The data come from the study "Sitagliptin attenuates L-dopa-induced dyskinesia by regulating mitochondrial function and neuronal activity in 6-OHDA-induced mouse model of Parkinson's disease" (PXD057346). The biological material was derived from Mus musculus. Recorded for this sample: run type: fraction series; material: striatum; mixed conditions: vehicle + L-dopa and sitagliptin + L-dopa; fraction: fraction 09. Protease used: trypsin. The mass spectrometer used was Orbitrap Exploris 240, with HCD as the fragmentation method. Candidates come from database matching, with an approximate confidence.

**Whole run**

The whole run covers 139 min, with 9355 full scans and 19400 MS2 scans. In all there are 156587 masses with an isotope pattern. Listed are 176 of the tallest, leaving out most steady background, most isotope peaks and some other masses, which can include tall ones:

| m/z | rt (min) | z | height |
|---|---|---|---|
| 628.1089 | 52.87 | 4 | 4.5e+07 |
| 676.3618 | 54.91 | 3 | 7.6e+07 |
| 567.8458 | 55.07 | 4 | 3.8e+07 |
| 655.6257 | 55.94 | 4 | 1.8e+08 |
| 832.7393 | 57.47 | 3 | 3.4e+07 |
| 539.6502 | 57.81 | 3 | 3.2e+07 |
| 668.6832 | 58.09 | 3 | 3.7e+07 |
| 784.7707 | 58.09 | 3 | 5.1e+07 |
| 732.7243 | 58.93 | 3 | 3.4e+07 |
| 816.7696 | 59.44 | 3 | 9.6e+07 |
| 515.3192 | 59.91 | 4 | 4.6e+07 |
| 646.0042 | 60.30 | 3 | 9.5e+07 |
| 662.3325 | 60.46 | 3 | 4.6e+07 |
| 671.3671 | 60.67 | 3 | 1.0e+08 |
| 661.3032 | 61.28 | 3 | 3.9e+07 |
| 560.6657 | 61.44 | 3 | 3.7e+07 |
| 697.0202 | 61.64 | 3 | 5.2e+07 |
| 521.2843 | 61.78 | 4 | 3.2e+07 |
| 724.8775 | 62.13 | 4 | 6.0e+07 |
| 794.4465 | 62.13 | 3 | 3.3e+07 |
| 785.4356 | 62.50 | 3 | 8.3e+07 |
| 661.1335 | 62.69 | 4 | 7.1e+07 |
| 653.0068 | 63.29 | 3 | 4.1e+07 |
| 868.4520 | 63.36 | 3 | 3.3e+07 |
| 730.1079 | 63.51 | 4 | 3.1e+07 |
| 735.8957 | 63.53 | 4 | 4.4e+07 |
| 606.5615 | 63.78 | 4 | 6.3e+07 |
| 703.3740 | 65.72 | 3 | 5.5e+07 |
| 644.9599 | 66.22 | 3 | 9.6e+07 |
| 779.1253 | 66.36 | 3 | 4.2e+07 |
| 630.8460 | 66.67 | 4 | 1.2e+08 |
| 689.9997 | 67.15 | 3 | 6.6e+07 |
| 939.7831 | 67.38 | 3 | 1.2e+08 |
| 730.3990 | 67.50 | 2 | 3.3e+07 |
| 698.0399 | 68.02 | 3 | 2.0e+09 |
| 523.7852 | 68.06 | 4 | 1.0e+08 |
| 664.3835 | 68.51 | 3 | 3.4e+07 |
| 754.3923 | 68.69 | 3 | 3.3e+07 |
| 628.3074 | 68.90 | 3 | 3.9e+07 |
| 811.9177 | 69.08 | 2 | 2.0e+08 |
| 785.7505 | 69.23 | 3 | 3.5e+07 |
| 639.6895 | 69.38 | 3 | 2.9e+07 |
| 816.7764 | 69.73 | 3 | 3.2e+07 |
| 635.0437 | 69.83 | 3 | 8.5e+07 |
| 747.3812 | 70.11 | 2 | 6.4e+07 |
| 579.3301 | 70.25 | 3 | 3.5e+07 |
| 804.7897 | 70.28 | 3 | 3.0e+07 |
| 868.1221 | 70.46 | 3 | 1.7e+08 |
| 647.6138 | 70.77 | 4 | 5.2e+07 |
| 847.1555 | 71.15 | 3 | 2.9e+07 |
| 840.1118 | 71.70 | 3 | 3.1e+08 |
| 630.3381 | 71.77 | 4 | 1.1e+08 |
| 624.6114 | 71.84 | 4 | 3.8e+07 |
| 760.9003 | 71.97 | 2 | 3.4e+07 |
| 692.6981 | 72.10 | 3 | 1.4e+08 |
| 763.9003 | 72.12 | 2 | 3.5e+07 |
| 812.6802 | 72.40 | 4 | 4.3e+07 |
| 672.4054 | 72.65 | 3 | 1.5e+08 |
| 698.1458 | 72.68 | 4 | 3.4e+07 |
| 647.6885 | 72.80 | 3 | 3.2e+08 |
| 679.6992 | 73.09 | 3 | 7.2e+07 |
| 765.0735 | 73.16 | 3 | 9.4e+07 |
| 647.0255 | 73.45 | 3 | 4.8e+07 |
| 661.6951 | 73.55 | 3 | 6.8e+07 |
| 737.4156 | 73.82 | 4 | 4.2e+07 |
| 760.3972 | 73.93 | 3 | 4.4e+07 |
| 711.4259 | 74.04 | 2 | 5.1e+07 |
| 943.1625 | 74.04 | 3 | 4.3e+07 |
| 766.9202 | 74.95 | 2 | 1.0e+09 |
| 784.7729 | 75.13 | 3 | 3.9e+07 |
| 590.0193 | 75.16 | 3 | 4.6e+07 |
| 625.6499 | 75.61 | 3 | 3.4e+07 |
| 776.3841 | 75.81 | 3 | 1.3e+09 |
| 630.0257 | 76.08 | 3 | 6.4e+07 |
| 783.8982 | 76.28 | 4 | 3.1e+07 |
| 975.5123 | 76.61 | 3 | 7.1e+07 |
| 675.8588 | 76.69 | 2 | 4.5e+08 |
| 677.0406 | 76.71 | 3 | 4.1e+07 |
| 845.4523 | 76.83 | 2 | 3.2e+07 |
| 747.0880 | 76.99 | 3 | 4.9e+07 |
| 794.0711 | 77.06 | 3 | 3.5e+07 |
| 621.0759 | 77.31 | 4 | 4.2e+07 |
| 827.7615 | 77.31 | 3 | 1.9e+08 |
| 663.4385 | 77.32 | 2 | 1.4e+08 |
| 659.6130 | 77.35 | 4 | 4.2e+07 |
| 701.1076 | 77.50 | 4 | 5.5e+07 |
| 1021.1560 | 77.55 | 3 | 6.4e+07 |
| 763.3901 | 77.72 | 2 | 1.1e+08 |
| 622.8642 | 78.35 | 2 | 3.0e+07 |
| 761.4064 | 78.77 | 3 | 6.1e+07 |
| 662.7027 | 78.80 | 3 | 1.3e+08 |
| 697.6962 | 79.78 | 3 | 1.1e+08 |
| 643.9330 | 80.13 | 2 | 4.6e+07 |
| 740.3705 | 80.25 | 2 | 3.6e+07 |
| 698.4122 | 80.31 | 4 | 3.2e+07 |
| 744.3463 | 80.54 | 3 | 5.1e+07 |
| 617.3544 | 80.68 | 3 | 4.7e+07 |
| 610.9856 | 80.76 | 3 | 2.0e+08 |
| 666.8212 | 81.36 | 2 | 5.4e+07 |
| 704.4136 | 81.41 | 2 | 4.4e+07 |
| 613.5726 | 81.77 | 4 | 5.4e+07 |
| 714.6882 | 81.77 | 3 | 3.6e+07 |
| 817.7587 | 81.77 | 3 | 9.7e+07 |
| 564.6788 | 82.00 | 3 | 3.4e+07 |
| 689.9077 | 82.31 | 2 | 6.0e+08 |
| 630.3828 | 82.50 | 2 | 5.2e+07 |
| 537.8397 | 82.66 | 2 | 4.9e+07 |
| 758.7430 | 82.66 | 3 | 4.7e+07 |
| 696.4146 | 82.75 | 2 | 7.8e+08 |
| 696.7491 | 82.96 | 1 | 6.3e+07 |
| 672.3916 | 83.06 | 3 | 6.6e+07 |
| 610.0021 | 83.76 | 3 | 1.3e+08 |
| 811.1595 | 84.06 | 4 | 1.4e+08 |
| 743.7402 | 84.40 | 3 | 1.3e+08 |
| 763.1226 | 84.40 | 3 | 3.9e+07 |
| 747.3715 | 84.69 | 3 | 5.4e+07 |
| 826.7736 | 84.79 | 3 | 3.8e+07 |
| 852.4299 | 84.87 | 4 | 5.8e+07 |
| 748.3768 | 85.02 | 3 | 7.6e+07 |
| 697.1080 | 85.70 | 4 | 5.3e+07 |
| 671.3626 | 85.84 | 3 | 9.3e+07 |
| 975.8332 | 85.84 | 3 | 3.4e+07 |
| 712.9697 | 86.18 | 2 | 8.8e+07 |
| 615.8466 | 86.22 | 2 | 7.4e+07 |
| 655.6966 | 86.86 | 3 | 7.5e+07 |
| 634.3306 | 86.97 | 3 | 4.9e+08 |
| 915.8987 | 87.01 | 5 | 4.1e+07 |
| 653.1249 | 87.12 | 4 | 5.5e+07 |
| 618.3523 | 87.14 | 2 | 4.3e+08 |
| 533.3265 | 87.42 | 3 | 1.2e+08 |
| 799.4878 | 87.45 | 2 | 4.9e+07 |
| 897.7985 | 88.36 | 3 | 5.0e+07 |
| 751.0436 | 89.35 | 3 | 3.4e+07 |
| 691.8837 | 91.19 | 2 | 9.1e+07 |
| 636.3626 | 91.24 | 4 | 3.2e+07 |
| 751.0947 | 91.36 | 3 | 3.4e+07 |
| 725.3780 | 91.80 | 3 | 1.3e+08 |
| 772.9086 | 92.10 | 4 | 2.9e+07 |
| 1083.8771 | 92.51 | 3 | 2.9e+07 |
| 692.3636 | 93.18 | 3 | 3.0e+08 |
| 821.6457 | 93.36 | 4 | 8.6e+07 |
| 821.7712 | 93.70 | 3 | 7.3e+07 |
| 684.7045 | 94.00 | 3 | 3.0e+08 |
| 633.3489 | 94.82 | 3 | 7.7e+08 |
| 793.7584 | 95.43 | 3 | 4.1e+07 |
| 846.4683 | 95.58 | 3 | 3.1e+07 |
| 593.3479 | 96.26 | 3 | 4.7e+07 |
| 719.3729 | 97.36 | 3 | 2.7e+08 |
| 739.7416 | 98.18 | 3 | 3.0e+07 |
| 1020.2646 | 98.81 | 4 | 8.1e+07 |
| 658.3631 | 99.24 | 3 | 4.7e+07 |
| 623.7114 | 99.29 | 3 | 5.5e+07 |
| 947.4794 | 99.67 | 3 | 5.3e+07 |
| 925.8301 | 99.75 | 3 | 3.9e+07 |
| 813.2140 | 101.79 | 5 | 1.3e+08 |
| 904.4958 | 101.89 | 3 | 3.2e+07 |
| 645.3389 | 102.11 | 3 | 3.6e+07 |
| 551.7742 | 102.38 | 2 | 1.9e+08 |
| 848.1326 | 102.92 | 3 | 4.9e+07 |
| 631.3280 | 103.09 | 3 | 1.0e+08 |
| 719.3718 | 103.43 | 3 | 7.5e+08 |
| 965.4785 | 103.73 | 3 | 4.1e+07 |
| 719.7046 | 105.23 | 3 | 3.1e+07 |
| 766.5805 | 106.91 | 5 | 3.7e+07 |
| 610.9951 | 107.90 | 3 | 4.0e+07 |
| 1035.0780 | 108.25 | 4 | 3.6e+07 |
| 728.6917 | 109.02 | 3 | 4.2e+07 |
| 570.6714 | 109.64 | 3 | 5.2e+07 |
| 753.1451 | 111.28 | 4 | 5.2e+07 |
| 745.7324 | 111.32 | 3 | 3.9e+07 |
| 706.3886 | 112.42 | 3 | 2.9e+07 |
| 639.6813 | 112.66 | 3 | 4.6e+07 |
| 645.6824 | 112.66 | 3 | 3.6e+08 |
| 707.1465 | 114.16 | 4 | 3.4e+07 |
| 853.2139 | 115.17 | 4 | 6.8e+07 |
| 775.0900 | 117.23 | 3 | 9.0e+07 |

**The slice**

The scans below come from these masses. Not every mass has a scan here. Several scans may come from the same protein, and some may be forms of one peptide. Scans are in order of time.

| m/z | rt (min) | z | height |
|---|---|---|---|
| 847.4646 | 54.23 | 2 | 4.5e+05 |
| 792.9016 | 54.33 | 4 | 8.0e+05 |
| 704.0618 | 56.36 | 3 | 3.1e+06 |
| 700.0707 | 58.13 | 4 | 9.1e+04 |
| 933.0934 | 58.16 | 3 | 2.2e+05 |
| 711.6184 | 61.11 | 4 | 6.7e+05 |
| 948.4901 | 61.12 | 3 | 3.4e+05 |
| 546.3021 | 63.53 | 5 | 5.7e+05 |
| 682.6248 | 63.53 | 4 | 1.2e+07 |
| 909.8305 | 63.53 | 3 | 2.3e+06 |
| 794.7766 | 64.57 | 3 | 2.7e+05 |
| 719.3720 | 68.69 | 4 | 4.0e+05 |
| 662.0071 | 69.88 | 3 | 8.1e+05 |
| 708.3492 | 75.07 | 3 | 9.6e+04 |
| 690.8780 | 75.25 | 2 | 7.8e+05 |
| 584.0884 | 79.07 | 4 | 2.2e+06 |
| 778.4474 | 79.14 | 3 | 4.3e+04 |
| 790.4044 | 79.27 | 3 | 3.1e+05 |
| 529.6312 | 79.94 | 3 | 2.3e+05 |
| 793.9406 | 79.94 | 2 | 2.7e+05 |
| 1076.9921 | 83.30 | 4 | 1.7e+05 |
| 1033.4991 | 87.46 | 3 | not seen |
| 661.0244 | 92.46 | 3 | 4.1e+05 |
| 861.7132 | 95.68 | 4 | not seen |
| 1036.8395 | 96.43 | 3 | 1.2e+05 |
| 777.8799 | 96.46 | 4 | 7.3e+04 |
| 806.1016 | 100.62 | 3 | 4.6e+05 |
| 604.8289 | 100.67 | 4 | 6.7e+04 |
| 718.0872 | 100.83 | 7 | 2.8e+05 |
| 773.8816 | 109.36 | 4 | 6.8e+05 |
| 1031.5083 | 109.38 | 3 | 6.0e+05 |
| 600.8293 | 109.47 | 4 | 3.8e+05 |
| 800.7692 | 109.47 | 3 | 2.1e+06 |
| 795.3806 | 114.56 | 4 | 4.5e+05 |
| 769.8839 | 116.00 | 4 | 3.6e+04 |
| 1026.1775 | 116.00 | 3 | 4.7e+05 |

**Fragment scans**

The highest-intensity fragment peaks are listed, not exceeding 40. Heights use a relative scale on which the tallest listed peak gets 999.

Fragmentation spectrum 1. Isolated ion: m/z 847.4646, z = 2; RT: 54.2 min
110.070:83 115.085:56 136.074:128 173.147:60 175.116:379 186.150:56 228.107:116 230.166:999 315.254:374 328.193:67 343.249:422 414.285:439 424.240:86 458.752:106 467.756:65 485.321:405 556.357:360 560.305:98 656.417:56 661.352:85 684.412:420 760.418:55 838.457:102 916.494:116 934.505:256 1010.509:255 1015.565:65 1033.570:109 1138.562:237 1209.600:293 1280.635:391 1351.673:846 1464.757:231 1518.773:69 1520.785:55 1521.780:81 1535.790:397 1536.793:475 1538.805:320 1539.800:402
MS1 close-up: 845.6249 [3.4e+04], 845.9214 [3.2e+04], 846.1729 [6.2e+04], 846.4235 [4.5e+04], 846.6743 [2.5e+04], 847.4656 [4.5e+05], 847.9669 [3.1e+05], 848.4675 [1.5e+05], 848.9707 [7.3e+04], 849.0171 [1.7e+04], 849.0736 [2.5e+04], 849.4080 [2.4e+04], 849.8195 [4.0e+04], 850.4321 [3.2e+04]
Proposed sequence: (tmt)-IAAAQYSVTGSAVAR
Match confidence: 99%
Other possibilities: none close
From: Clathrin coat assembly protein AP180 (Snap91, Q61548)
Fragment assignments: y1 175.116 | y6 560.305 | y7 661.352 | y8 760.418 | y10 1010.509 | y11 1138.562 | y12 1209.600 | y13 1280.635 | y14 1351.673 | b1 343.249 | b2 414.285 | b3 485.321 | b4 556.357 | b5 684.412 | b7 934.505 | b8 1033.570 | y3-NH3 328.193 | b7-H2O 916.494 | b8-H2O 1015.565 | a1 315.254 | a5 656.417 | precursor-H2O^2 838.457 | Imm-Y 136.074 | tag ion 230.166

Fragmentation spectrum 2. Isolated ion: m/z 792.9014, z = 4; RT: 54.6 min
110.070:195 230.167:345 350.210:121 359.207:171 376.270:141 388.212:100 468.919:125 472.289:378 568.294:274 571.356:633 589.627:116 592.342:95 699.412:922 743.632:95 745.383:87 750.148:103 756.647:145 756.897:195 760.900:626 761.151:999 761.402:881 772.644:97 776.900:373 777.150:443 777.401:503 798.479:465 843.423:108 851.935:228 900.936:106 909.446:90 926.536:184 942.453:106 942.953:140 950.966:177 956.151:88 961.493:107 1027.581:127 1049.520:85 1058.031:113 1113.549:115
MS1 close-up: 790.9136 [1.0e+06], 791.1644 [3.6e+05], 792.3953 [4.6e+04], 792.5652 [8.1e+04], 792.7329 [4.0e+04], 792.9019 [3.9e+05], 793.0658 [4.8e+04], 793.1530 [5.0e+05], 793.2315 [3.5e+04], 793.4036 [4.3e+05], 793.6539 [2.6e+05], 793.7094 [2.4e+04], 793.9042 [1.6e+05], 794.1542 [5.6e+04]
Proposed sequence: (tmt)-ELVQVQTLM(ox)DNM(ox)TLERERESEK(tmt)
Match confidence: 99%
Other possibilities: none close
From: Early endosome antigen 1 (Eea1, Q8BL66)
Fragment assignments: y1 376.270 | y3 592.342 | y7^3 388.212 | y9^3 468.919 | y12^3 589.627 | b1 359.207 | b2 472.289 | b3 571.356 | b4 699.412 | b5 798.479 | b6 926.536 | b7 1027.581 | precursor-CH4SO^4 776.900 | tag ion 230.167 | precursor-CH4SO^4 iso1 777.150 | precursor-CH4SO^4 iso2 777.401

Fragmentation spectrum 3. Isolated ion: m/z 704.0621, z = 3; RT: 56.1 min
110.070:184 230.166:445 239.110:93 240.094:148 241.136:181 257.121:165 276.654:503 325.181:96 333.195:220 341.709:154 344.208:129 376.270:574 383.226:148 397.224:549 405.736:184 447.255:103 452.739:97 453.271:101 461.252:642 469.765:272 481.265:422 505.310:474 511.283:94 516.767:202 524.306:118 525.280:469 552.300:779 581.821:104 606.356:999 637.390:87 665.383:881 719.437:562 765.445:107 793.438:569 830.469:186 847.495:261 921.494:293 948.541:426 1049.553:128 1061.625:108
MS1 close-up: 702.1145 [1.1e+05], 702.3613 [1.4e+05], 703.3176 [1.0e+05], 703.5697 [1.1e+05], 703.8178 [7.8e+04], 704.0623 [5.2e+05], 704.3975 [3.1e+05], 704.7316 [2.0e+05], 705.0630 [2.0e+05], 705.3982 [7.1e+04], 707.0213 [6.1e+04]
Proposed sequence: (tmt)-NHALQQQLTQLTEK(tmt)
Match confidence: 99%
Other possibilities: none close
From: Early endosome antigen 1 (Eea1, Q8BL66)
Fragment assignments: y1 376.270 | y2 505.310 | y3 606.356 | y4 719.437 | y5 847.495 | y6 948.541 | y7 1061.625 | b1 344.208 | b2 481.265 | b2^2 241.136 | b3 552.300 | b3^2 276.654 | b4 665.383 | b4^2 333.195 | b5 793.438 | b5^2 397.224 | b6 921.494 | b6^2 461.252 | b7 1049.553 | b7^2 525.280 | b8^2 581.821 | y5-NH3 830.469 | b6-NH3^2 452.739 | b7-NH3^2 516.767 | a2 453.271 | a3 524.306 | a4 637.390 | a5 765.445 | internal QQ 257.121 | Imm-H 110.070 | tag ion 230.166

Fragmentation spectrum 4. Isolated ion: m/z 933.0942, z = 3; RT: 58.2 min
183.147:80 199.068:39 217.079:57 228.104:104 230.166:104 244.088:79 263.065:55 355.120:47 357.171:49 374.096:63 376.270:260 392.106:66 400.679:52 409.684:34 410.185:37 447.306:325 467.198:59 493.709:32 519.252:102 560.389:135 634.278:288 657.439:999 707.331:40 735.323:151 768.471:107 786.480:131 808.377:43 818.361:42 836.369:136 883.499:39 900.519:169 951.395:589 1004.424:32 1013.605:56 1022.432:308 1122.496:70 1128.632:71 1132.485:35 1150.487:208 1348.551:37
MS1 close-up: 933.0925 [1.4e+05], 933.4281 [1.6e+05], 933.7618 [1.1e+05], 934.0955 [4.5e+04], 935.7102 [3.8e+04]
Proposed sequence: (tmt)-SSDDTTDAQM(ox)DEQDLNEPLAK(tmt)
Match confidence: 99%
Other possibilities: none close
From: Sarcolemmal membrane-associated protein (Slmap, Q3URD3)
Fragment assignments: y1 376.270 | y2 447.306 | y3 560.389 | y4 657.439 | y5 786.480 | y6 900.519 | y7 1013.605 | y8 1128.632 | b3 519.252 | b4 634.278 | b5 735.323 | b6 836.369 | b7 951.395 | b8 1022.432 | b9 1150.487 | y5-H2O 768.471 | y6-NH3 883.499 | b6-H2O 818.361 | b8-H2O 1004.424 | b9-H2O 1132.485 | b11-CH4SO 1348.551 | a5 707.331 | a6 808.377 | a9 1122.496 | internal DT-H2O 199.068 | internal DT 217.079 | internal QD 244.088 | internal M(ox)D 263.065 | internal QDL 357.171 | internal M(ox)DE-H2O 374.096 | internal M(ox)DE 392.106 | tag ion 230.166

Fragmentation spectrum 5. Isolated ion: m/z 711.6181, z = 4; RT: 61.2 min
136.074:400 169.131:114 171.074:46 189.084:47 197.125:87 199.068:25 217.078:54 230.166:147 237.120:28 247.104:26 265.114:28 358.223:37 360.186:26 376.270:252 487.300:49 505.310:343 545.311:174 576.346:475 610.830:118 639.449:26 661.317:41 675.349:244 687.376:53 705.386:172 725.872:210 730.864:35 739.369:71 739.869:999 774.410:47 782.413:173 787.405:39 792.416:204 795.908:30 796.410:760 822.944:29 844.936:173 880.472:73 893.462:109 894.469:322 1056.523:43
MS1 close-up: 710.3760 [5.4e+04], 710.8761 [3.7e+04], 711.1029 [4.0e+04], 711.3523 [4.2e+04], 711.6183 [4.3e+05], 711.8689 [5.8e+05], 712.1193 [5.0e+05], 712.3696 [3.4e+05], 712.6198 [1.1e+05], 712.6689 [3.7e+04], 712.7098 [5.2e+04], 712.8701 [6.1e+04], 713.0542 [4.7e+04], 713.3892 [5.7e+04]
Proposed sequence: (tmt)-QSSEAK(tmt)MEELPVYTSEAEK(tmt)
Match confidence: 99%
Other possibilities: none close
From: Cilia- and flagella-associated protein 36 (Cfap36, Q8C6E0)
Fragment assignments: y1 376.270 | y2 505.310 | y3 576.346 | y4 705.386 | y5 792.416 | y6 893.462 | y7 1056.523 | b1 358.223 | b6^2 545.311 | b7^2 610.830 | b8^2 675.349 | b9^2 739.869 | b10^2 796.410 | b11^2 844.936 | b12^2 894.469 | y2-H2O 487.300 | y4-H2O 687.376 | y5-H2O 774.410 | y11-NH3^2 739.369 | b9-H2O^2 730.864 | b10-H2O^2 787.405 | internal PV-CO 169.131 | internal TS-H2O 171.074 | internal TS 189.084 | internal PV 197.125 | internal SE-H2O 199.068 | internal SE 217.078 | internal YT-CO 237.120 | internal YT-H2O 247.104 | internal YT 265.114 | internal PVY 360.186 | Imm-Y 136.074 | tag ion 230.166

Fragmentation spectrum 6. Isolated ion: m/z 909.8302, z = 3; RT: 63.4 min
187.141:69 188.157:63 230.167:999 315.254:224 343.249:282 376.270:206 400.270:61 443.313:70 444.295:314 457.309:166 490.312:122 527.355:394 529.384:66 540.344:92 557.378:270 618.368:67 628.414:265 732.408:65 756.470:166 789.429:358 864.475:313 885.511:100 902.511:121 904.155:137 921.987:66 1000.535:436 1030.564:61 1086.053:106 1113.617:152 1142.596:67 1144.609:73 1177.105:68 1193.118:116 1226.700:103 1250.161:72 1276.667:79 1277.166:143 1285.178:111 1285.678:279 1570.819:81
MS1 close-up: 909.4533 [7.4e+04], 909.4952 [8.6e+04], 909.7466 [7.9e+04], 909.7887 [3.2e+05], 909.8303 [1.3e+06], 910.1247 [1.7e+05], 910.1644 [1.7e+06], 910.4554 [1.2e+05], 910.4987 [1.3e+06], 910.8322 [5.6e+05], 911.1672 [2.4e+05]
Proposed sequence: (tmt)-LTLAQEDLISNRNQIGNQNK(tmt)
Match confidence: 99%
Other possibilities: none close
From: Early endosome antigen 1 (Eea1, Q8BL66)
Fragment assignments: y1 376.270 | y2 490.312 | y3 618.368 | y4 732.408 | y5 789.429 | y6 902.511 | y7 1030.564 | y8 1144.609 | y13^2 864.475 | y14^2 921.987 | y17^2 1086.053 | y18^2 1142.596 | y19^2 1193.118 | b1 343.249 | b2 444.295 | b3 557.378 | b4 628.414 | b5 756.470 | b6 885.511 | b7 1000.535 | b8 1113.617 | b9 1226.700 | a1 315.254 | a3 529.384 | precursor-NH3^3 904.155 | tag ion 230.167

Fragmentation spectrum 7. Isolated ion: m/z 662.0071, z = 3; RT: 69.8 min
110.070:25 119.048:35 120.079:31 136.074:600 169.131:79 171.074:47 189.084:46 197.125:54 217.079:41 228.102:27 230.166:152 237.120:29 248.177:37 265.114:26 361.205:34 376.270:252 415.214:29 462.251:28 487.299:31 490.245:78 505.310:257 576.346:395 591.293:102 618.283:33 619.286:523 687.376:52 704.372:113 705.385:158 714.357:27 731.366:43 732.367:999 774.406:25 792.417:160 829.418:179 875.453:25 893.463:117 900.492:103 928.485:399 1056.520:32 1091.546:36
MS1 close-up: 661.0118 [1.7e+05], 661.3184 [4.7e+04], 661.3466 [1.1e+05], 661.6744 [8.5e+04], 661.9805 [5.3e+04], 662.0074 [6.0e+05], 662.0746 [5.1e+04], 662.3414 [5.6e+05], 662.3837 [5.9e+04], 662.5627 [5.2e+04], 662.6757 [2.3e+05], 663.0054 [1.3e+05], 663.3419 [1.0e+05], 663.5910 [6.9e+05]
Against scan 5, the neutral mass is about 859.44 Da lighter. Shared peaks include scan 5's y1, y2, y3, y4, y5, y6 and y7.
Proposed sequence: (tmt)-MEELPVYTSEAEK(tmt)
Match confidence: 99%
Other possibilities: none close
From: Cilia- and flagella-associated protein 36 (Cfap36, Q8C6E0)
Fragment assignments: y1 376.270 | y2 505.310 | y3 576.346 | y4 705.385 | y5 792.417 | y6 893.463 | y7 1056.520 | b1 361.205 | b2 490.245 | b3 619.286 | b4 732.367 | b5 829.418 | b6 928.485 | b7 1091.546 | y2-H2O 487.299 | y4-H2O 687.376 | y5-H2O 774.406 | y6-H2O 875.453 | b4-H2O 714.357 | a2 462.251 | a3 591.293 | a4 704.372 | a6 900.492 | internal PV-CO 169.131 | internal TS-H2O 171.074 | internal TS 189.084 | internal PV 197.125 | internal SE 217.079 | internal YT-CO 237.120 | internal YT 265.114 | Imm-Y 136.074 | tag ion 230.166

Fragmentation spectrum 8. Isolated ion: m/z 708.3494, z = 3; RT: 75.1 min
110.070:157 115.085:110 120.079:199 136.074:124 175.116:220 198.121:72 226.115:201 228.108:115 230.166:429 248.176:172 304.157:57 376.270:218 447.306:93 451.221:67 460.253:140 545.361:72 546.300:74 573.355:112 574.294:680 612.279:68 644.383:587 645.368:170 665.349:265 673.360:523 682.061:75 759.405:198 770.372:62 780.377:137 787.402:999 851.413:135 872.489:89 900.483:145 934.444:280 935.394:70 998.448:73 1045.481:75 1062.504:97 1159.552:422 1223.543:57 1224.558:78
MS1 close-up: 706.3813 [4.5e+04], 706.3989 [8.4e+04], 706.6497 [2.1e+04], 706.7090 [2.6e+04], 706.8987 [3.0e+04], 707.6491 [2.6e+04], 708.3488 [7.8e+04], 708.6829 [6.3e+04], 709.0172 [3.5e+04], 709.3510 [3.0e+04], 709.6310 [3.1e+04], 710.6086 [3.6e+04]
Proposed sequence: (tmt)-ETNVNIPQM(ox)ADTLFER
Match confidence: 99%
Other possibilities: none close
From: Clathrin coat assembly protein AP180 (Snap91, Q61548)
Fragment assignments: y1 175.116 | y2 304.157 | y3 451.221 | y3^2 226.115 | y5 665.349 | y6 780.377 | y7 851.413 | y8 998.448 | y10 1223.543 | y10^2 612.279 | b2 460.253 | b3 574.294 | b4 673.360 | b5 787.402 | b6 900.483 | y8-CH4SO 934.444 | y9-CH4SO 1062.504 | y10-CH4SO 1159.552 | b5-NH3 770.372 | a3 546.300 | a4 645.368 | a5 759.405 | a6 872.489 | Imm-F 120.079 | tag ion 230.166

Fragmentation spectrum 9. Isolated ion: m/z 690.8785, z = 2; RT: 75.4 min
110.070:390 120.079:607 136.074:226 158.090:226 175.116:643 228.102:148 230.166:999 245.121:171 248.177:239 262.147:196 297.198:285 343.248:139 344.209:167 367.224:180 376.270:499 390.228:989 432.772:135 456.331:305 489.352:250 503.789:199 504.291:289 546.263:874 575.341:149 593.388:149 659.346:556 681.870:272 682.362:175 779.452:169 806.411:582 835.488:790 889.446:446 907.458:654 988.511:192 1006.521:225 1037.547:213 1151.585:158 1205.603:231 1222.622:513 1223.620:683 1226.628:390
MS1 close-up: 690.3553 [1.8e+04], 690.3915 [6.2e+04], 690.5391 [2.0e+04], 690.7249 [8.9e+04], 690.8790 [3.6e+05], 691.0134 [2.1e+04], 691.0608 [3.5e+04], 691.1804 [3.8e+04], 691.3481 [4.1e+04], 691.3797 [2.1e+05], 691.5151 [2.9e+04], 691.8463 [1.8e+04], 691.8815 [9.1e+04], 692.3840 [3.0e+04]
Proposed sequence: (tmt)-NSDLFTVLSR
Match confidence: 99%
Other possibilities: none close
From: Protein furry homolog (Fry, E9Q8I9)
Fragment assignments: y1 175.116 | y2 262.147 | y5 575.341 | y7 835.488 | y9 1037.547 | b1 344.209 | b3 546.263 | b4 659.346 | b5 806.411 | b6 907.458 | b7 1006.521 | y1-NH3 158.090 | y2-NH3 245.121 | b6-H2O 889.446 | b7-H2O 988.511 | precursor-H2O^2 681.870 | precursor-NH3^2 682.362 | Imm-F 120.079 | tag ion 230.166

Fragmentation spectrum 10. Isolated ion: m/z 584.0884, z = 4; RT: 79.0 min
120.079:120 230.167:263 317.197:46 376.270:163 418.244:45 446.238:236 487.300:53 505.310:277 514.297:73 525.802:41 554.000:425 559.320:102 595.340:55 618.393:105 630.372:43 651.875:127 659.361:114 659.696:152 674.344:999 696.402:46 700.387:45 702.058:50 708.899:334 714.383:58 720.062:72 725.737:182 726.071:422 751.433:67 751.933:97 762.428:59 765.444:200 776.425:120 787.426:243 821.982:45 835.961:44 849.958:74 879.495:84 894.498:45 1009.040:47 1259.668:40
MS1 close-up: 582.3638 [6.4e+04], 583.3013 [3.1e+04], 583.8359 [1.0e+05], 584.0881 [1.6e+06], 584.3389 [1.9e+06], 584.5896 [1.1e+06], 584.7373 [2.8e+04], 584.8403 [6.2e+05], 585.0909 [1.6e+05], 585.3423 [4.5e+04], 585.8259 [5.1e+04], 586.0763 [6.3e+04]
Proposed sequence: (tmt)-SEIDLLNIRREFIEK(tmt)
Match confidence: 99%
Other possibilities: none close
From: Annexin A6 (Anxa6, P14824)
Fragment assignments: y1 376.270 | y2 505.310 | y3 618.393 | y5 894.498 | y6^2 525.802 | y11^3 554.000 | b1 317.197 | b2 446.238 | b3 559.320 | b4 674.344 | b5 787.426 | y2-H2O 487.300 | y7-NH3^2 595.340 | y8-NH3^2 651.875 | y9-NH3^2 708.899 | y10-NH3^2 765.444 | y11-NH3^2 821.982 | y12-NH3^2 879.495 | b11-NH3^2 776.425 | b12-NH3^2 849.958 | a2 418.244 | Imm-F 120.079 | tag ion 230.167

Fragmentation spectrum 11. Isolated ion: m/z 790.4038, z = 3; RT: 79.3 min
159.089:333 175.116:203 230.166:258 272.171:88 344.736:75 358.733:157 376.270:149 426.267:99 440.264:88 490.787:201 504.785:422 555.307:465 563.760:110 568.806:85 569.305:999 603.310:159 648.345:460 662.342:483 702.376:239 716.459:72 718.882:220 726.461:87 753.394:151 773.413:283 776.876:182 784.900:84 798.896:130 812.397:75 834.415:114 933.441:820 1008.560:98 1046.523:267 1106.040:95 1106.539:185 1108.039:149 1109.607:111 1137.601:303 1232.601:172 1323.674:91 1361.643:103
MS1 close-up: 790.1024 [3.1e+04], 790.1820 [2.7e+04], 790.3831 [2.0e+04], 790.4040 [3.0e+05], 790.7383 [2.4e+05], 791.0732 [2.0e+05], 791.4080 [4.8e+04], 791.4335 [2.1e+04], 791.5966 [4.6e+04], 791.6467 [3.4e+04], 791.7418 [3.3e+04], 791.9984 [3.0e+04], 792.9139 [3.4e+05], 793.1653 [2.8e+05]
Proposed sequence: (tmt)-K(tmt)EYEEWIC(cam)AVNNISR
Match confidence: 99%
Other possibilities: none close
From: DCC-interacting protein 13-beta (Appl2, Q8K3G9)
Fragment assignments: y1 175.116 | y5 603.310 | y6 702.376 | y7 773.413 | y8 933.441 | y9 1046.523 | y10 1232.601 | y11 1361.643 | b2 716.459 | b2^2 358.733 | b3^2 440.264 | b4 1008.560 | b4^2 504.785 | b5 1137.601 | b5^2 569.305 | b6 1323.674 | b6^2 662.342 | b7^2 718.882 | b8^2 798.896 | b9^2 834.415 | a5 1109.607 | Imm-W 159.089 | tag ion 230.166

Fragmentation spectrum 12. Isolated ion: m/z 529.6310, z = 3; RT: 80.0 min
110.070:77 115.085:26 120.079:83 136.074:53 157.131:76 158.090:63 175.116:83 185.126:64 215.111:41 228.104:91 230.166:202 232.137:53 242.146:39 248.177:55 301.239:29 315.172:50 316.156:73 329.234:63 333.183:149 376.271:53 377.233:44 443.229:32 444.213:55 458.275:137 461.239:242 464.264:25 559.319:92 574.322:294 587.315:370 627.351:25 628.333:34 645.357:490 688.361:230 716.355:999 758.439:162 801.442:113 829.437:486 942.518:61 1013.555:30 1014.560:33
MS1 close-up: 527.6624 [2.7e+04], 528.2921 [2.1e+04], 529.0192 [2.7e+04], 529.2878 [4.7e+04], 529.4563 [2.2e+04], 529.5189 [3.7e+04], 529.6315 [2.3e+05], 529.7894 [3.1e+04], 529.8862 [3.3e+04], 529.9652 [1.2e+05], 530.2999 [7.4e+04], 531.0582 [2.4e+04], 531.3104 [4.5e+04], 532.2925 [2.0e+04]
Proposed sequence: (tmt)-VEEELLALQTGR
Match confidence: 99%
Other possibilities: none close
From: Isoform 2 of Serine/threonine-protein kinase TAO2 (Taok2, Q6ZQ29-2) (or a close relative)
Fragment assignments: y1 175.116 | y2 232.137 | y3 333.183 | y4 461.239 | y5 574.322 | y6 645.357 | y7 758.439 | b1 329.234 | b2 458.275 | b3 587.315 | b4 716.355 | b5 829.437 | b6 942.518 | b7 1013.555 | y1-NH3 158.090 | y2-NH3 215.111 | y3-H2O 315.172 | y3-NH3 316.156 | y4-H2O 443.229 | y4-NH3 444.213 | y6-H2O 627.351 | y6-NH3 628.333 | a1 301.239 | a3 559.319 | a4 688.361 | a5 801.442 | internal LA-CO 157.131 | internal LA 185.126 | internal LQ 242.146 | tag ion 230.166 | b7 iso1 1014.560

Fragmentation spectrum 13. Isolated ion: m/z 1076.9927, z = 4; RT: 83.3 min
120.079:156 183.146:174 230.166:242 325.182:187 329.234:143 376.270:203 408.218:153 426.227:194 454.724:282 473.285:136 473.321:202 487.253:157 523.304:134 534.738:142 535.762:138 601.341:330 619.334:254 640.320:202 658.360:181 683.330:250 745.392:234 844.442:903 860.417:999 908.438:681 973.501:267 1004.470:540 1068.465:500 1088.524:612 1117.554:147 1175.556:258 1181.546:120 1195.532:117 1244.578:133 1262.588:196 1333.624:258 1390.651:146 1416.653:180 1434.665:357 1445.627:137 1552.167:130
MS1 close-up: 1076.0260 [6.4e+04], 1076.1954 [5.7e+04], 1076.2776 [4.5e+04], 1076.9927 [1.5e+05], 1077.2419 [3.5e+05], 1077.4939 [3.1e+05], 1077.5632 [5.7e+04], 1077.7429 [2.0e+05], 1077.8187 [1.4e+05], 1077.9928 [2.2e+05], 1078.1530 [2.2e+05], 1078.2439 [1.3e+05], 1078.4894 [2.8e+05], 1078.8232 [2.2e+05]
Proposed sequence: (tmt)-VGSQGSDLDSSATPINTVDVNNESSSEGFIC(cam)PQC(cam)M(ox)K(tmt)
Match confidence: 99%
Other possibilities: none close
From: Early endosome antigen 1 (Eea1, Q8BL66)
Fragment assignments: y1 376.270 | y2 523.304 | y3 683.330 | y5 908.438 | y5^2 454.724 | y6 1068.465 | y6^2 534.738 | y7 1181.546 | b1 329.234 | b3 473.285 | b4 601.341 | b5 658.360 | b6 745.392 | b7 860.417 | b8 973.501 | b9 1088.524 | b10 1175.556 | b11 1262.588 | b12 1333.624 | b13 1434.665 | y3-CH4SO 619.334 | y5-CH4SO 844.442 | y6-CH4SO 1004.470 | y7-CH4SO 1117.554 | b11-H2O 1244.578 | b13-H2O 1416.653 | internal PIN 325.182 | internal TPIN 426.227 | internal PINTVD 640.320 | Imm-F 120.079 | tag ion 230.166

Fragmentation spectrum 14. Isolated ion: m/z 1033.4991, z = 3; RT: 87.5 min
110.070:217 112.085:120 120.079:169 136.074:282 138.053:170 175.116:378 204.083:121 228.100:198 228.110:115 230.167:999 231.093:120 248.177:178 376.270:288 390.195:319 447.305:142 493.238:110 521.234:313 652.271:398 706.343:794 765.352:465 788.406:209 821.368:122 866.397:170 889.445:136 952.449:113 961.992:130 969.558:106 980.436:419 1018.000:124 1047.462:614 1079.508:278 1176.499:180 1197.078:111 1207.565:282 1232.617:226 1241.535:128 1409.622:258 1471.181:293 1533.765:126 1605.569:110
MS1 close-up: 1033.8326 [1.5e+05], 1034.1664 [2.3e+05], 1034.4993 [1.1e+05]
Proposed sequence: (tmt)-C(cam)MMLTNVQMLNK(tmt)EPEDMITGER
Match confidence: 99%
Other possibilities: none close
From: Protein furry homolog (Fry, E9Q8I9)
Fragment assignments: y1 175.116 | y6 706.343 | y7 821.368 | y9 1047.462 | y10 1176.499 | y11 1533.765 | b1 390.195 | b2 521.234 | b3 652.271 | b4 765.352 | b5 866.397 | b6 980.436 | b7 1079.508 | b8 1207.565 | b12^2 961.992 | b16^2 1197.078 | b13-NH3^2 1018.000 | a2 493.238 | a6 952.449 | Imm-R-NH3 112.085 | tag ion 230.167

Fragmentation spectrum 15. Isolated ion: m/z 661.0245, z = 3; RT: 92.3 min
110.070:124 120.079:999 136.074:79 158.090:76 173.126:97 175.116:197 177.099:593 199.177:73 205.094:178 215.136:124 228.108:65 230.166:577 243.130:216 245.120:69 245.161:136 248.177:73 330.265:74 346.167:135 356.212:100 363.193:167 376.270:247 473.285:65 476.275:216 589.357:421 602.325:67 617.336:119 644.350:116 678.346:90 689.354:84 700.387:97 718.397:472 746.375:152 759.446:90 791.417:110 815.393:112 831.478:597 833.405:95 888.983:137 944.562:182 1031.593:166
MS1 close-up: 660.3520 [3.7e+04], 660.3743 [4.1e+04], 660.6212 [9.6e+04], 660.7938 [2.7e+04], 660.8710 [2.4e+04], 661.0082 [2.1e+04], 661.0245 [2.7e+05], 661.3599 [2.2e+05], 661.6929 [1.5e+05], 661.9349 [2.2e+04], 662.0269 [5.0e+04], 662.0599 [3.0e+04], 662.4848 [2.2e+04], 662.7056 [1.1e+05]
Proposed sequence: GFGSDK(tmt)ESILELITSR
Match confidence: 99%
Other possibilities: none close
From: Annexin A6 (Anxa6, P14824)
Fragment assignments: y1 175.116 | y3 363.193 | y4 476.275 | y5 589.357 | y6 718.397 | y7 831.478 | y8 944.562 | y9 1031.593 | y11^2 759.446 | y14^2 888.983 | b2 205.094 | y1-NH3 158.090 | y2-NH3 245.120 | y3-NH3 346.167 | y6-H2O 700.387 | a2 177.099 | internal IT 215.136 | internal LE 243.130 | internal ILE 356.212 | internal DK(tmt) 473.285 | internal DK(tmt)E 602.325 | internal GSDK(tmt) 617.336 | internal SDK(tmt)E 689.354 | Imm-F 120.079 | tag ion 230.166

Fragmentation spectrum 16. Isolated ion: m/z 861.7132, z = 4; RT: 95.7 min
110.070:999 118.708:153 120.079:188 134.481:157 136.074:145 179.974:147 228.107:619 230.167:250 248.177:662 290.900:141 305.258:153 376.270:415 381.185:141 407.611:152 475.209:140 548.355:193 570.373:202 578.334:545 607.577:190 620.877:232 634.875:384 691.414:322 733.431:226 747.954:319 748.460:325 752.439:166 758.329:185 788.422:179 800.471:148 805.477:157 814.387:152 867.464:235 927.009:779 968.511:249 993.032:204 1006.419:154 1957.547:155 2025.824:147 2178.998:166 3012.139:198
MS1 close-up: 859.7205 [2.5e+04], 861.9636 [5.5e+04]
Proposed sequence: (tmt)-DLK(tmt)PENILLNEDMHIQITDFGTAK(tmt) with an M+1 precursor
Match confidence: 45%
Other possibilities: (tmt)-DLK(tmt)PENILLN(deam)EDMHIQITDFGTAK(tmt) (35%); (tmt)-DLK(tmt)PENILLNEDMHIQ(deam)ITDFGTAK(tmt) (5%); none of these (15%)
From: 3-phosphoinositide-dependent protein kinase 1 (Pdpk1, Q9Z2A0)
Fragment assignments, assuming the first: y1 376.270 | y3 548.355 | y5 752.439 | y6 867.464 | y7 968.511 | b6^2 578.334 | b7^2 634.875 | b8^2 691.414 | b9^2 747.954 | b12^2 927.009 | Imm-H 110.070 | Imm-F 120.079 | tag ion 230.167 | b9^2 iso1 748.460

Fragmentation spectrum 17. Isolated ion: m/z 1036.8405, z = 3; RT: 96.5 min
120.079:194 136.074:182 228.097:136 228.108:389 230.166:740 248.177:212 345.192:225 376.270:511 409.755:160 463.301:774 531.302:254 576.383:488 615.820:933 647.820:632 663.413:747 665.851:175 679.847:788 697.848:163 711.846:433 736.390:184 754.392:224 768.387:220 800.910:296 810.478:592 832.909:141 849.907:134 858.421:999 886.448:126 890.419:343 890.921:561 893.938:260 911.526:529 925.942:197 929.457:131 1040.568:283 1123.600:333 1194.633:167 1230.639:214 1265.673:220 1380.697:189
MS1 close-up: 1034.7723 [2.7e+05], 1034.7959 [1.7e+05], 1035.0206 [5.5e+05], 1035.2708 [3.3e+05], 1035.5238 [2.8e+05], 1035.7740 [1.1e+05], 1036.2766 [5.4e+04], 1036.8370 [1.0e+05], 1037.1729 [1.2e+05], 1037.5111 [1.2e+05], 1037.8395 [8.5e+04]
Proposed sequence: (tmt)-DK(tmt)GSM(ox)WDQLEDAAM(ox)ETFSLSK(tmt)
Match confidence: 99%
Other possibilities: none close
From: MAP kinase-activating death domain protein (Madd, Q80U28)
Fragment assignments: y1 376.270 | y2 463.301 | y3 576.383 | y4 663.413 | y5 810.478 | y6 911.526 | y7 1040.568 | b1 345.192 | b7^2 647.820 | b8^2 711.846 | b9^2 768.387 | b10^2 832.909 | b11^2 890.419 | b12^2 925.942 | y8-CH4SO 1123.600 | y9-CH4SO 1194.633 | y10-CH4SO 1265.673 | y11-CH4SO 1380.697 | b7-CH4SO 1230.639 | Imm-F 120.079 | tag ion 230.166 | b11^2 iso1 890.921

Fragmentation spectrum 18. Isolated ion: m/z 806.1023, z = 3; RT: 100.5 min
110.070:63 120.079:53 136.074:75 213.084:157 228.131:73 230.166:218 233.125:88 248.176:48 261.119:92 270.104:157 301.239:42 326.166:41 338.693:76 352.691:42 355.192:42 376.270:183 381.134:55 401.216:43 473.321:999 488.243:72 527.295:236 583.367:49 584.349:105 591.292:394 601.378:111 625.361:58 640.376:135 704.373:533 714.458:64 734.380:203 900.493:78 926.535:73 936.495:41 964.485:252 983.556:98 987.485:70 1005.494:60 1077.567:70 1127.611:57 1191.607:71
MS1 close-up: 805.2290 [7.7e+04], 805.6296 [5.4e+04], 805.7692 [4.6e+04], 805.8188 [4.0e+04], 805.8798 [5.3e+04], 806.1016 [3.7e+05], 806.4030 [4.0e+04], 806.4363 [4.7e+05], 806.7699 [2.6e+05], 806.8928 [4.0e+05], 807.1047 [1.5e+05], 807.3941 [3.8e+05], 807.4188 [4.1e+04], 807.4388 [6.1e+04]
Proposed sequence: (tmt)-VM(ox)DIPYLNLEGPDLQPK(tmt)
Match confidence: 99%
Other possibilities: none close
From: Poly(A)-specific ribonuclease PARN (Parn, Q8VDG3)
Fragment assignments: y1 376.270 | y2 473.321 | y3 601.378 | y4 714.458 | y6 926.535 | y7 983.556 | b3 591.292 | b4 704.373 | b6 964.485 | b7 1077.567 | b8 1191.607 | y3-H2O 583.367 | y3-NH3 584.349 | b3-CH4SO 527.295 | b4-CH4SO 640.376 | b6-CH4SO 900.493 | b8-CH4SO 1127.611 | a1 301.239 | a6 936.495 | internal PD 213.084 | internal LN 228.131 | internal PY-CO 233.125 | internal PY 261.119 | internal GPD 270.104 | internal DIP 326.166 | internal PYLN 488.243 | Imm-Y 136.074 | tag ion 230.166

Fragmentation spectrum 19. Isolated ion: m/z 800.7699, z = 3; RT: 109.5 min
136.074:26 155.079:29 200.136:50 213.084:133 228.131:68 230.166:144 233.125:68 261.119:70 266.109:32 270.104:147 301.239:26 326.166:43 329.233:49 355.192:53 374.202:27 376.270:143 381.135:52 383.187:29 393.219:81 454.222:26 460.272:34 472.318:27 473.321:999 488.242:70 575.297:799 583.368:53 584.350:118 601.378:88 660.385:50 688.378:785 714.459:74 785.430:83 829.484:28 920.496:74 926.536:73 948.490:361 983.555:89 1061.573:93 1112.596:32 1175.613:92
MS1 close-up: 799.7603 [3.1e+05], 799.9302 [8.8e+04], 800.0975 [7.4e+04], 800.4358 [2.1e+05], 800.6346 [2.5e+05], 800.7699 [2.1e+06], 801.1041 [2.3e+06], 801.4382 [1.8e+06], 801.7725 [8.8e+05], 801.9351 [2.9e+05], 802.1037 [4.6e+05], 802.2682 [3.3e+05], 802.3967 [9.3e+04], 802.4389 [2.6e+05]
Compared with scan 18, the neutral mass is about 16.00 Da lighter. The peaks in common include scan 18's y1, y2, y3, y4, y6 and y7. Shifted by that mass: that scan's b3 to 575.297, b4 to 688.378, b6 to 948.490, b7 to 1061.573, b8 to 1175.613.
Proposed sequence: (tmt)-VMDIPYLNLEGPDLQPK(tmt)
Match confidence: 99%
Other possibilities: none close
From: Poly(A)-specific ribonuclease PARN (Parn, Q8VDG3)
Fragment assignments: y1 376.270 | y2 473.321 | y3 601.378 | y4 714.459 | y5 829.484 | y6 926.536 | y7 983.555 | y8 1112.596 | b1 329.233 | b2 460.272 | b3 575.297 | b4 688.378 | b5 785.430 | b6 948.490 | b7 1061.573 | b8 1175.613 | y3-H2O 583.368 | y3-NH3 584.350 | a1 301.239 | a4 660.385 | a6 920.496 | internal GP 155.079 | internal LN-CO 200.136 | internal PD 213.084 | internal LN 228.131 | internal PY-CO 233.125 | internal PY 261.119 | internal GPD 270.104 | internal DIP 326.166 | internal IPY 374.202 | internal GPDL 383.187 | internal PDLQ 454.222 | internal PYLN 488.242 | Imm-Y 136.074 | tag ion 230.166

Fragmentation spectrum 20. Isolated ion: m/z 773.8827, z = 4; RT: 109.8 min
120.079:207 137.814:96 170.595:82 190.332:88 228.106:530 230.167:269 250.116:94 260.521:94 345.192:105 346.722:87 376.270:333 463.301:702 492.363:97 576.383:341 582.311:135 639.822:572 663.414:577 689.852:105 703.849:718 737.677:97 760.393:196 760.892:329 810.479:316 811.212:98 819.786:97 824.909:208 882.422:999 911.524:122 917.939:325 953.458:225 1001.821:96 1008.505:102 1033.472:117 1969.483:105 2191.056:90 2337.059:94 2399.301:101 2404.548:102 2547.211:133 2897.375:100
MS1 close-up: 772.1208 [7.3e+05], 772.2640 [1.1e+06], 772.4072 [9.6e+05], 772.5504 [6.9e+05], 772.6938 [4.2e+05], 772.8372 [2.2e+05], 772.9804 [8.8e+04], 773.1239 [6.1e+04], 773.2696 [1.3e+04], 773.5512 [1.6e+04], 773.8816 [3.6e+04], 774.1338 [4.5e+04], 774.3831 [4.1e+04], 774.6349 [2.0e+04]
Relative to scan 17, this peptide measures about 16.00 Da lighter. Recurring here: that scan's b1, y1, y2, y3, y4, y5 and y6. Moved by the same mass, divided by the ion's charge: scan 17's b7^2 to 639.822, b8^2 to 703.849, b9^2 to 760.393, b10^2 to 824.909, b11^2 to 882.422.
Proposed sequence: (tmt)-DK(tmt)GSMWDQLEDAAM(ox)ETFSLSK(tmt)
Match confidence: 99%
Other possibilities: none close
From: MAP kinase-activating death domain protein (Madd, Q80U28)
Fragment assignments: y1 376.270 | y2 463.301 | y3 576.383 | y4 663.414 | y5 810.479 | y6 911.524 | b1 345.192 | b6^2 582.311 | b7^2 639.822 | b8^2 703.849 | b9^2 760.393 | b10^2 824.909 | b11^2 882.422 | b12^2 917.939 | b13^2 953.458 | Imm-F 120.079 | tag ion 230.167 | b9^2 iso1 760.892

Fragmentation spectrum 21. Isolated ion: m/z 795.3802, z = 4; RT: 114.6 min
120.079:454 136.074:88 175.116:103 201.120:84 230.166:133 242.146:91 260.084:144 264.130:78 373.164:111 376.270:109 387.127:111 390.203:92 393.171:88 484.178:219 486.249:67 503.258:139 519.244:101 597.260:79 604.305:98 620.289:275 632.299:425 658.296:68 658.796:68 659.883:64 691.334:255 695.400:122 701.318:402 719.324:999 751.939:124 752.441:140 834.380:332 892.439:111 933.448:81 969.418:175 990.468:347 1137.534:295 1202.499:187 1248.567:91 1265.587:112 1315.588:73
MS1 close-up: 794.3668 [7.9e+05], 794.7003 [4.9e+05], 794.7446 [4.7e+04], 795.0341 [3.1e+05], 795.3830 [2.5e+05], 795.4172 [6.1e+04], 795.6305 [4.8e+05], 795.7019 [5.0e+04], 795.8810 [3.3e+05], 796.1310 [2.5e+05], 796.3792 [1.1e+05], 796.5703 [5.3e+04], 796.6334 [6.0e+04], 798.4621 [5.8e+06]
Proposed sequence: (tmt)-GSEESPPC(cam)EILSGDIIQFGVDVTENTR
Match confidence: 99%
Other possibilities: none close
From: Sarcolemmal membrane-associated protein (Slmap, Q3URD3)
Fragment assignments: y1 175.116 | y3 390.203 | y4 519.244 | y5 620.289 | y7 834.380 | y8 933.448 | y9 990.468 | y10 1137.534 | y11 1265.587 | b3 503.258 | b4 632.299 | b5 719.324 | b9 1202.499 | b10 1315.588 | y11-NH3 1248.567 | b5-H2O 701.318 | a4 604.305 | a5 691.334 | internal LS 201.120 | internal IQ 242.146 | internal SGD 260.084 | internal LSGD 373.164 | internal PC(cam)E 387.127 | internal PPC(cam)E 484.178 | internal PPC(cam)EI 597.260 | Imm-F 120.079 | tag ion 230.166

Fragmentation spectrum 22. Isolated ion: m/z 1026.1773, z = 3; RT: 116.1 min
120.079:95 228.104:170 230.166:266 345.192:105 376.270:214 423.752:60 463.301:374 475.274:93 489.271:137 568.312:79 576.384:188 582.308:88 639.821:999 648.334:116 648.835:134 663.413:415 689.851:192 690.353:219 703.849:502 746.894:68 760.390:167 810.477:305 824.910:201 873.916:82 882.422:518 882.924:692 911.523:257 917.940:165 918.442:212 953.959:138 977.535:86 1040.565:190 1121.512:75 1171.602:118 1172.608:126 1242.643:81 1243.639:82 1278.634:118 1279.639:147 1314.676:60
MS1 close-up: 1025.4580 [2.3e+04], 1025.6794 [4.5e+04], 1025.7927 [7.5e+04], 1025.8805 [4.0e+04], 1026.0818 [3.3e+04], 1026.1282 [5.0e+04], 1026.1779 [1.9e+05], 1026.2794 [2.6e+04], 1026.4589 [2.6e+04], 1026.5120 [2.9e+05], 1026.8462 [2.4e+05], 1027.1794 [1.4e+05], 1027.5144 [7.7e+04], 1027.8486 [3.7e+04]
Relative to scan 20, this peptide measures about 15.99 Da lighter. The peaks in common include that scan's b11^2, b12^2, y1, y2, y3, y4, y5 and y6.
Proposed sequence: (tmt)-DK(tmt)GSMWDQLEDAAMETFSLSK(tmt)
Match confidence: 99%
Other possibilities: none close
From: MAP kinase-activating death domain protein (Madd, Q80U28)
Fragment assignments: y1 376.270 | y2 463.301 | y3 576.384 | y4 663.413 | y5 810.477 | y6 911.523 | y7 1040.565 | y8 1171.602 | y9 1242.643 | b1 345.192 | b4^2 423.752 | b5 977.535 | b5^2 489.271 | b6^2 582.308 | b7 1278.634 | b7^2 639.821 | b8^2 703.849 | b9^2 760.390 | b10^2 824.910 | b11^2 882.422 | b12^2 917.940 | y10-H2O^2 648.334 | b11-NH3^2 873.916 | Imm-F 120.079 | tag ion 230.166 | y10-H2O^2 iso1 648.835 | b11^2 iso1 882.924 | b12^2 iso1 918.442 | y8 iso1 1172.608 | y9 iso1 1243.639 | b7 iso1 1279.639

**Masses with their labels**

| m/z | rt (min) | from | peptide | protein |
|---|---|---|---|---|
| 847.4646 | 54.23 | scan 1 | (tmt)-IAAAQYSVTGSAVAR | Snap91 |
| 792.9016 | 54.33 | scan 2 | (tmt)-ELVQVQTLM(ox)DNM(ox)TLERERESEK(tmt) | Eea1 |
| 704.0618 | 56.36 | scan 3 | (tmt)-NHALQQQLTQLTEK(tmt) | Eea1 |
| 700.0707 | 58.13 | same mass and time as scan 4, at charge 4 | (tmt)-SSDDTTDAQM(ox)DEQDLNEPLAK(tmt) | Slmap |
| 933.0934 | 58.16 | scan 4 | (tmt)-SSDDTTDAQM(ox)DEQDLNEPLAK(tmt) | Slmap |
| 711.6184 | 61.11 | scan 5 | (tmt)-QSSEAK(tmt)MEELPVYTSEAEK(tmt) | Cfap36 |
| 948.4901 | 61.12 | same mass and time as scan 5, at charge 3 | (tmt)-QSSEAK(tmt)MEELPVYTSEAEK(tmt) | Cfap36 |
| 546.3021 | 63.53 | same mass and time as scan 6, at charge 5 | (tmt)-LTLAQEDLISNRNQIGNQNK(tmt) | Eea1 |
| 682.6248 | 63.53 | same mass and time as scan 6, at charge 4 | (tmt)-LTLAQEDLISNRNQIGNQNK(tmt) | Eea1 |
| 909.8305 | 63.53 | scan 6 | (tmt)-LTLAQEDLISNRNQIGNQNK(tmt) | Eea1 |
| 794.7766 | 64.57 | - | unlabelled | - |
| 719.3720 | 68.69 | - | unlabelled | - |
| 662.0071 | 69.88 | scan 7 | (tmt)-MEELPVYTSEAEK(tmt) | Cfap36 |
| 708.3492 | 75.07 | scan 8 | (tmt)-ETNVNIPQM(ox)ADTLFER | Snap91 |
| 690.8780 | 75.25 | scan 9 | (tmt)-NSDLFTVLSR | Fry |
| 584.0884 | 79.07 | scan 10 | (tmt)-SEIDLLNIRREFIEK(tmt) | Anxa6 |
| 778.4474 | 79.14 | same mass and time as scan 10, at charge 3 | (tmt)-SEIDLLNIRREFIEK(tmt) | Anxa6 |
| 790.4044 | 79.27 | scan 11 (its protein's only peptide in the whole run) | (tmt)-K(tmt)EYEEWIC(cam)AVNNISR | Appl2 (rests on one peptide) |
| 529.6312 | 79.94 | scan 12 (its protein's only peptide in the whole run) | (tmt)-VEEELLALQTGR | Taok2 (or a close relative) (rests on one peptide) |
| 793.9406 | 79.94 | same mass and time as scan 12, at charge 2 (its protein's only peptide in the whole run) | (tmt)-VEEELLALQTGR | Taok2 (or a close relative) (rests on one peptide) |
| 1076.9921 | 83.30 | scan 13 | (tmt)-VGSQGSDLDSSATPINTVDVNNESSSEGFIC(cam)PQC(cam)M(ox)K(tmt) | Eea1 |
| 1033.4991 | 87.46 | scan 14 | (tmt)-C(cam)MMLTNVQMLNK(tmt)EPEDMITGER | Fry |
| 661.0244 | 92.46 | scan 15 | GFGSDK(tmt)ESILELITSR | Anxa6 |
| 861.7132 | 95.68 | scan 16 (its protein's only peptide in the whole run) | (tmt)-DLK(tmt)PENILLNEDMHIQITDFGTAK(tmt) with an M+1 precursor (modification uncertain) | Pdpk1 (rests on one peptide) |
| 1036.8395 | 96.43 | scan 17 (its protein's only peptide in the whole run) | (tmt)-DK(tmt)GSM(ox)WDQLEDAAM(ox)ETFSLSK(tmt) | Madd (rests on one peptide) |
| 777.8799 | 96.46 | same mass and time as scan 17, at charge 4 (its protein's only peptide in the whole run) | (tmt)-DK(tmt)GSM(ox)WDQLEDAAM(ox)ETFSLSK(tmt) | Madd (rests on one peptide) |
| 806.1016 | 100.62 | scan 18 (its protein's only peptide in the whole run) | (tmt)-VM(ox)DIPYLNLEGPDLQPK(tmt) | Parn (rests on one peptide) |
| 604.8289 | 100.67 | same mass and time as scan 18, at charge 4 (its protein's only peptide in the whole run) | (tmt)-VM(ox)DIPYLNLEGPDLQPK(tmt) | Parn (rests on one peptide) |
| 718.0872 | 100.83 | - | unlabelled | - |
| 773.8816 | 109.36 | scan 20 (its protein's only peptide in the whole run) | (tmt)-DK(tmt)GSMWDQLEDAAM(ox)ETFSLSK(tmt) | Madd (rests on one peptide) |
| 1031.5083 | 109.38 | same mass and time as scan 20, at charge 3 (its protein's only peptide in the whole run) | (tmt)-DK(tmt)GSMWDQLEDAAM(ox)ETFSLSK(tmt) | Madd (rests on one peptide) |
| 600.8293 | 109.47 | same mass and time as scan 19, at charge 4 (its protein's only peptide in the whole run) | (tmt)-VMDIPYLNLEGPDLQPK(tmt) | Parn (rests on one peptide) |
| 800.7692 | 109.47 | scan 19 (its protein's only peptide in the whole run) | (tmt)-VMDIPYLNLEGPDLQPK(tmt) | Parn (rests on one peptide) |
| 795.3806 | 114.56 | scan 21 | (tmt)-GSEESPPC(cam)EILSGDIIQFGVDVTENTR | Slmap |
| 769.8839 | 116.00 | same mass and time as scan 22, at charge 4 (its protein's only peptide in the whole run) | (tmt)-DK(tmt)GSMWDQLEDAAMETFSLSK(tmt) | Madd (rests on one peptide) |
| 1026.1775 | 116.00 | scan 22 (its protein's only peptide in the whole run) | (tmt)-DK(tmt)GSMWDQLEDAAMETFSLSK(tmt) | Madd (rests on one peptide) |

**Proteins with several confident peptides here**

- Scans 1 and 8: 2 peptides of Clathrin coat assembly protein AP180 (Snap91, Q61548). These scans cover residues 10-24 and 51-66 of its 901 residues.
- Scans 2, 3, 6 and 13: 4 peptides of Early endosome antigen 1 (Eea1, Q8BL66). These scans cover residues 13-48, 229-250, 570-583 and 1056-1075 of its 1411 residues.
- Scans 4 and 21: 2 peptides of Sarcolemmal membrane-associated protein (Slmap, Q3URD3). These scans cover residues 88-114 and 475-495 of its 845 residues.
- Scans 5 and 7: 2 peptides of Cilia- and flagella-associated protein 36 (Cfap36, Q8C6E0). These scans cover residues 179-197 of its 343 residues.
- Scans 9 and 14: 2 peptides of Protein furry homolog (Fry, E9Q8I9). These scans cover residues 577-598 and 1928-1937 of its 3020 residues.
- Scans 10 and 15: 2 peptides of Annexin A6 (Anxa6, P14824). These scans cover residues 35-50 and 630-644 of its 673 residues.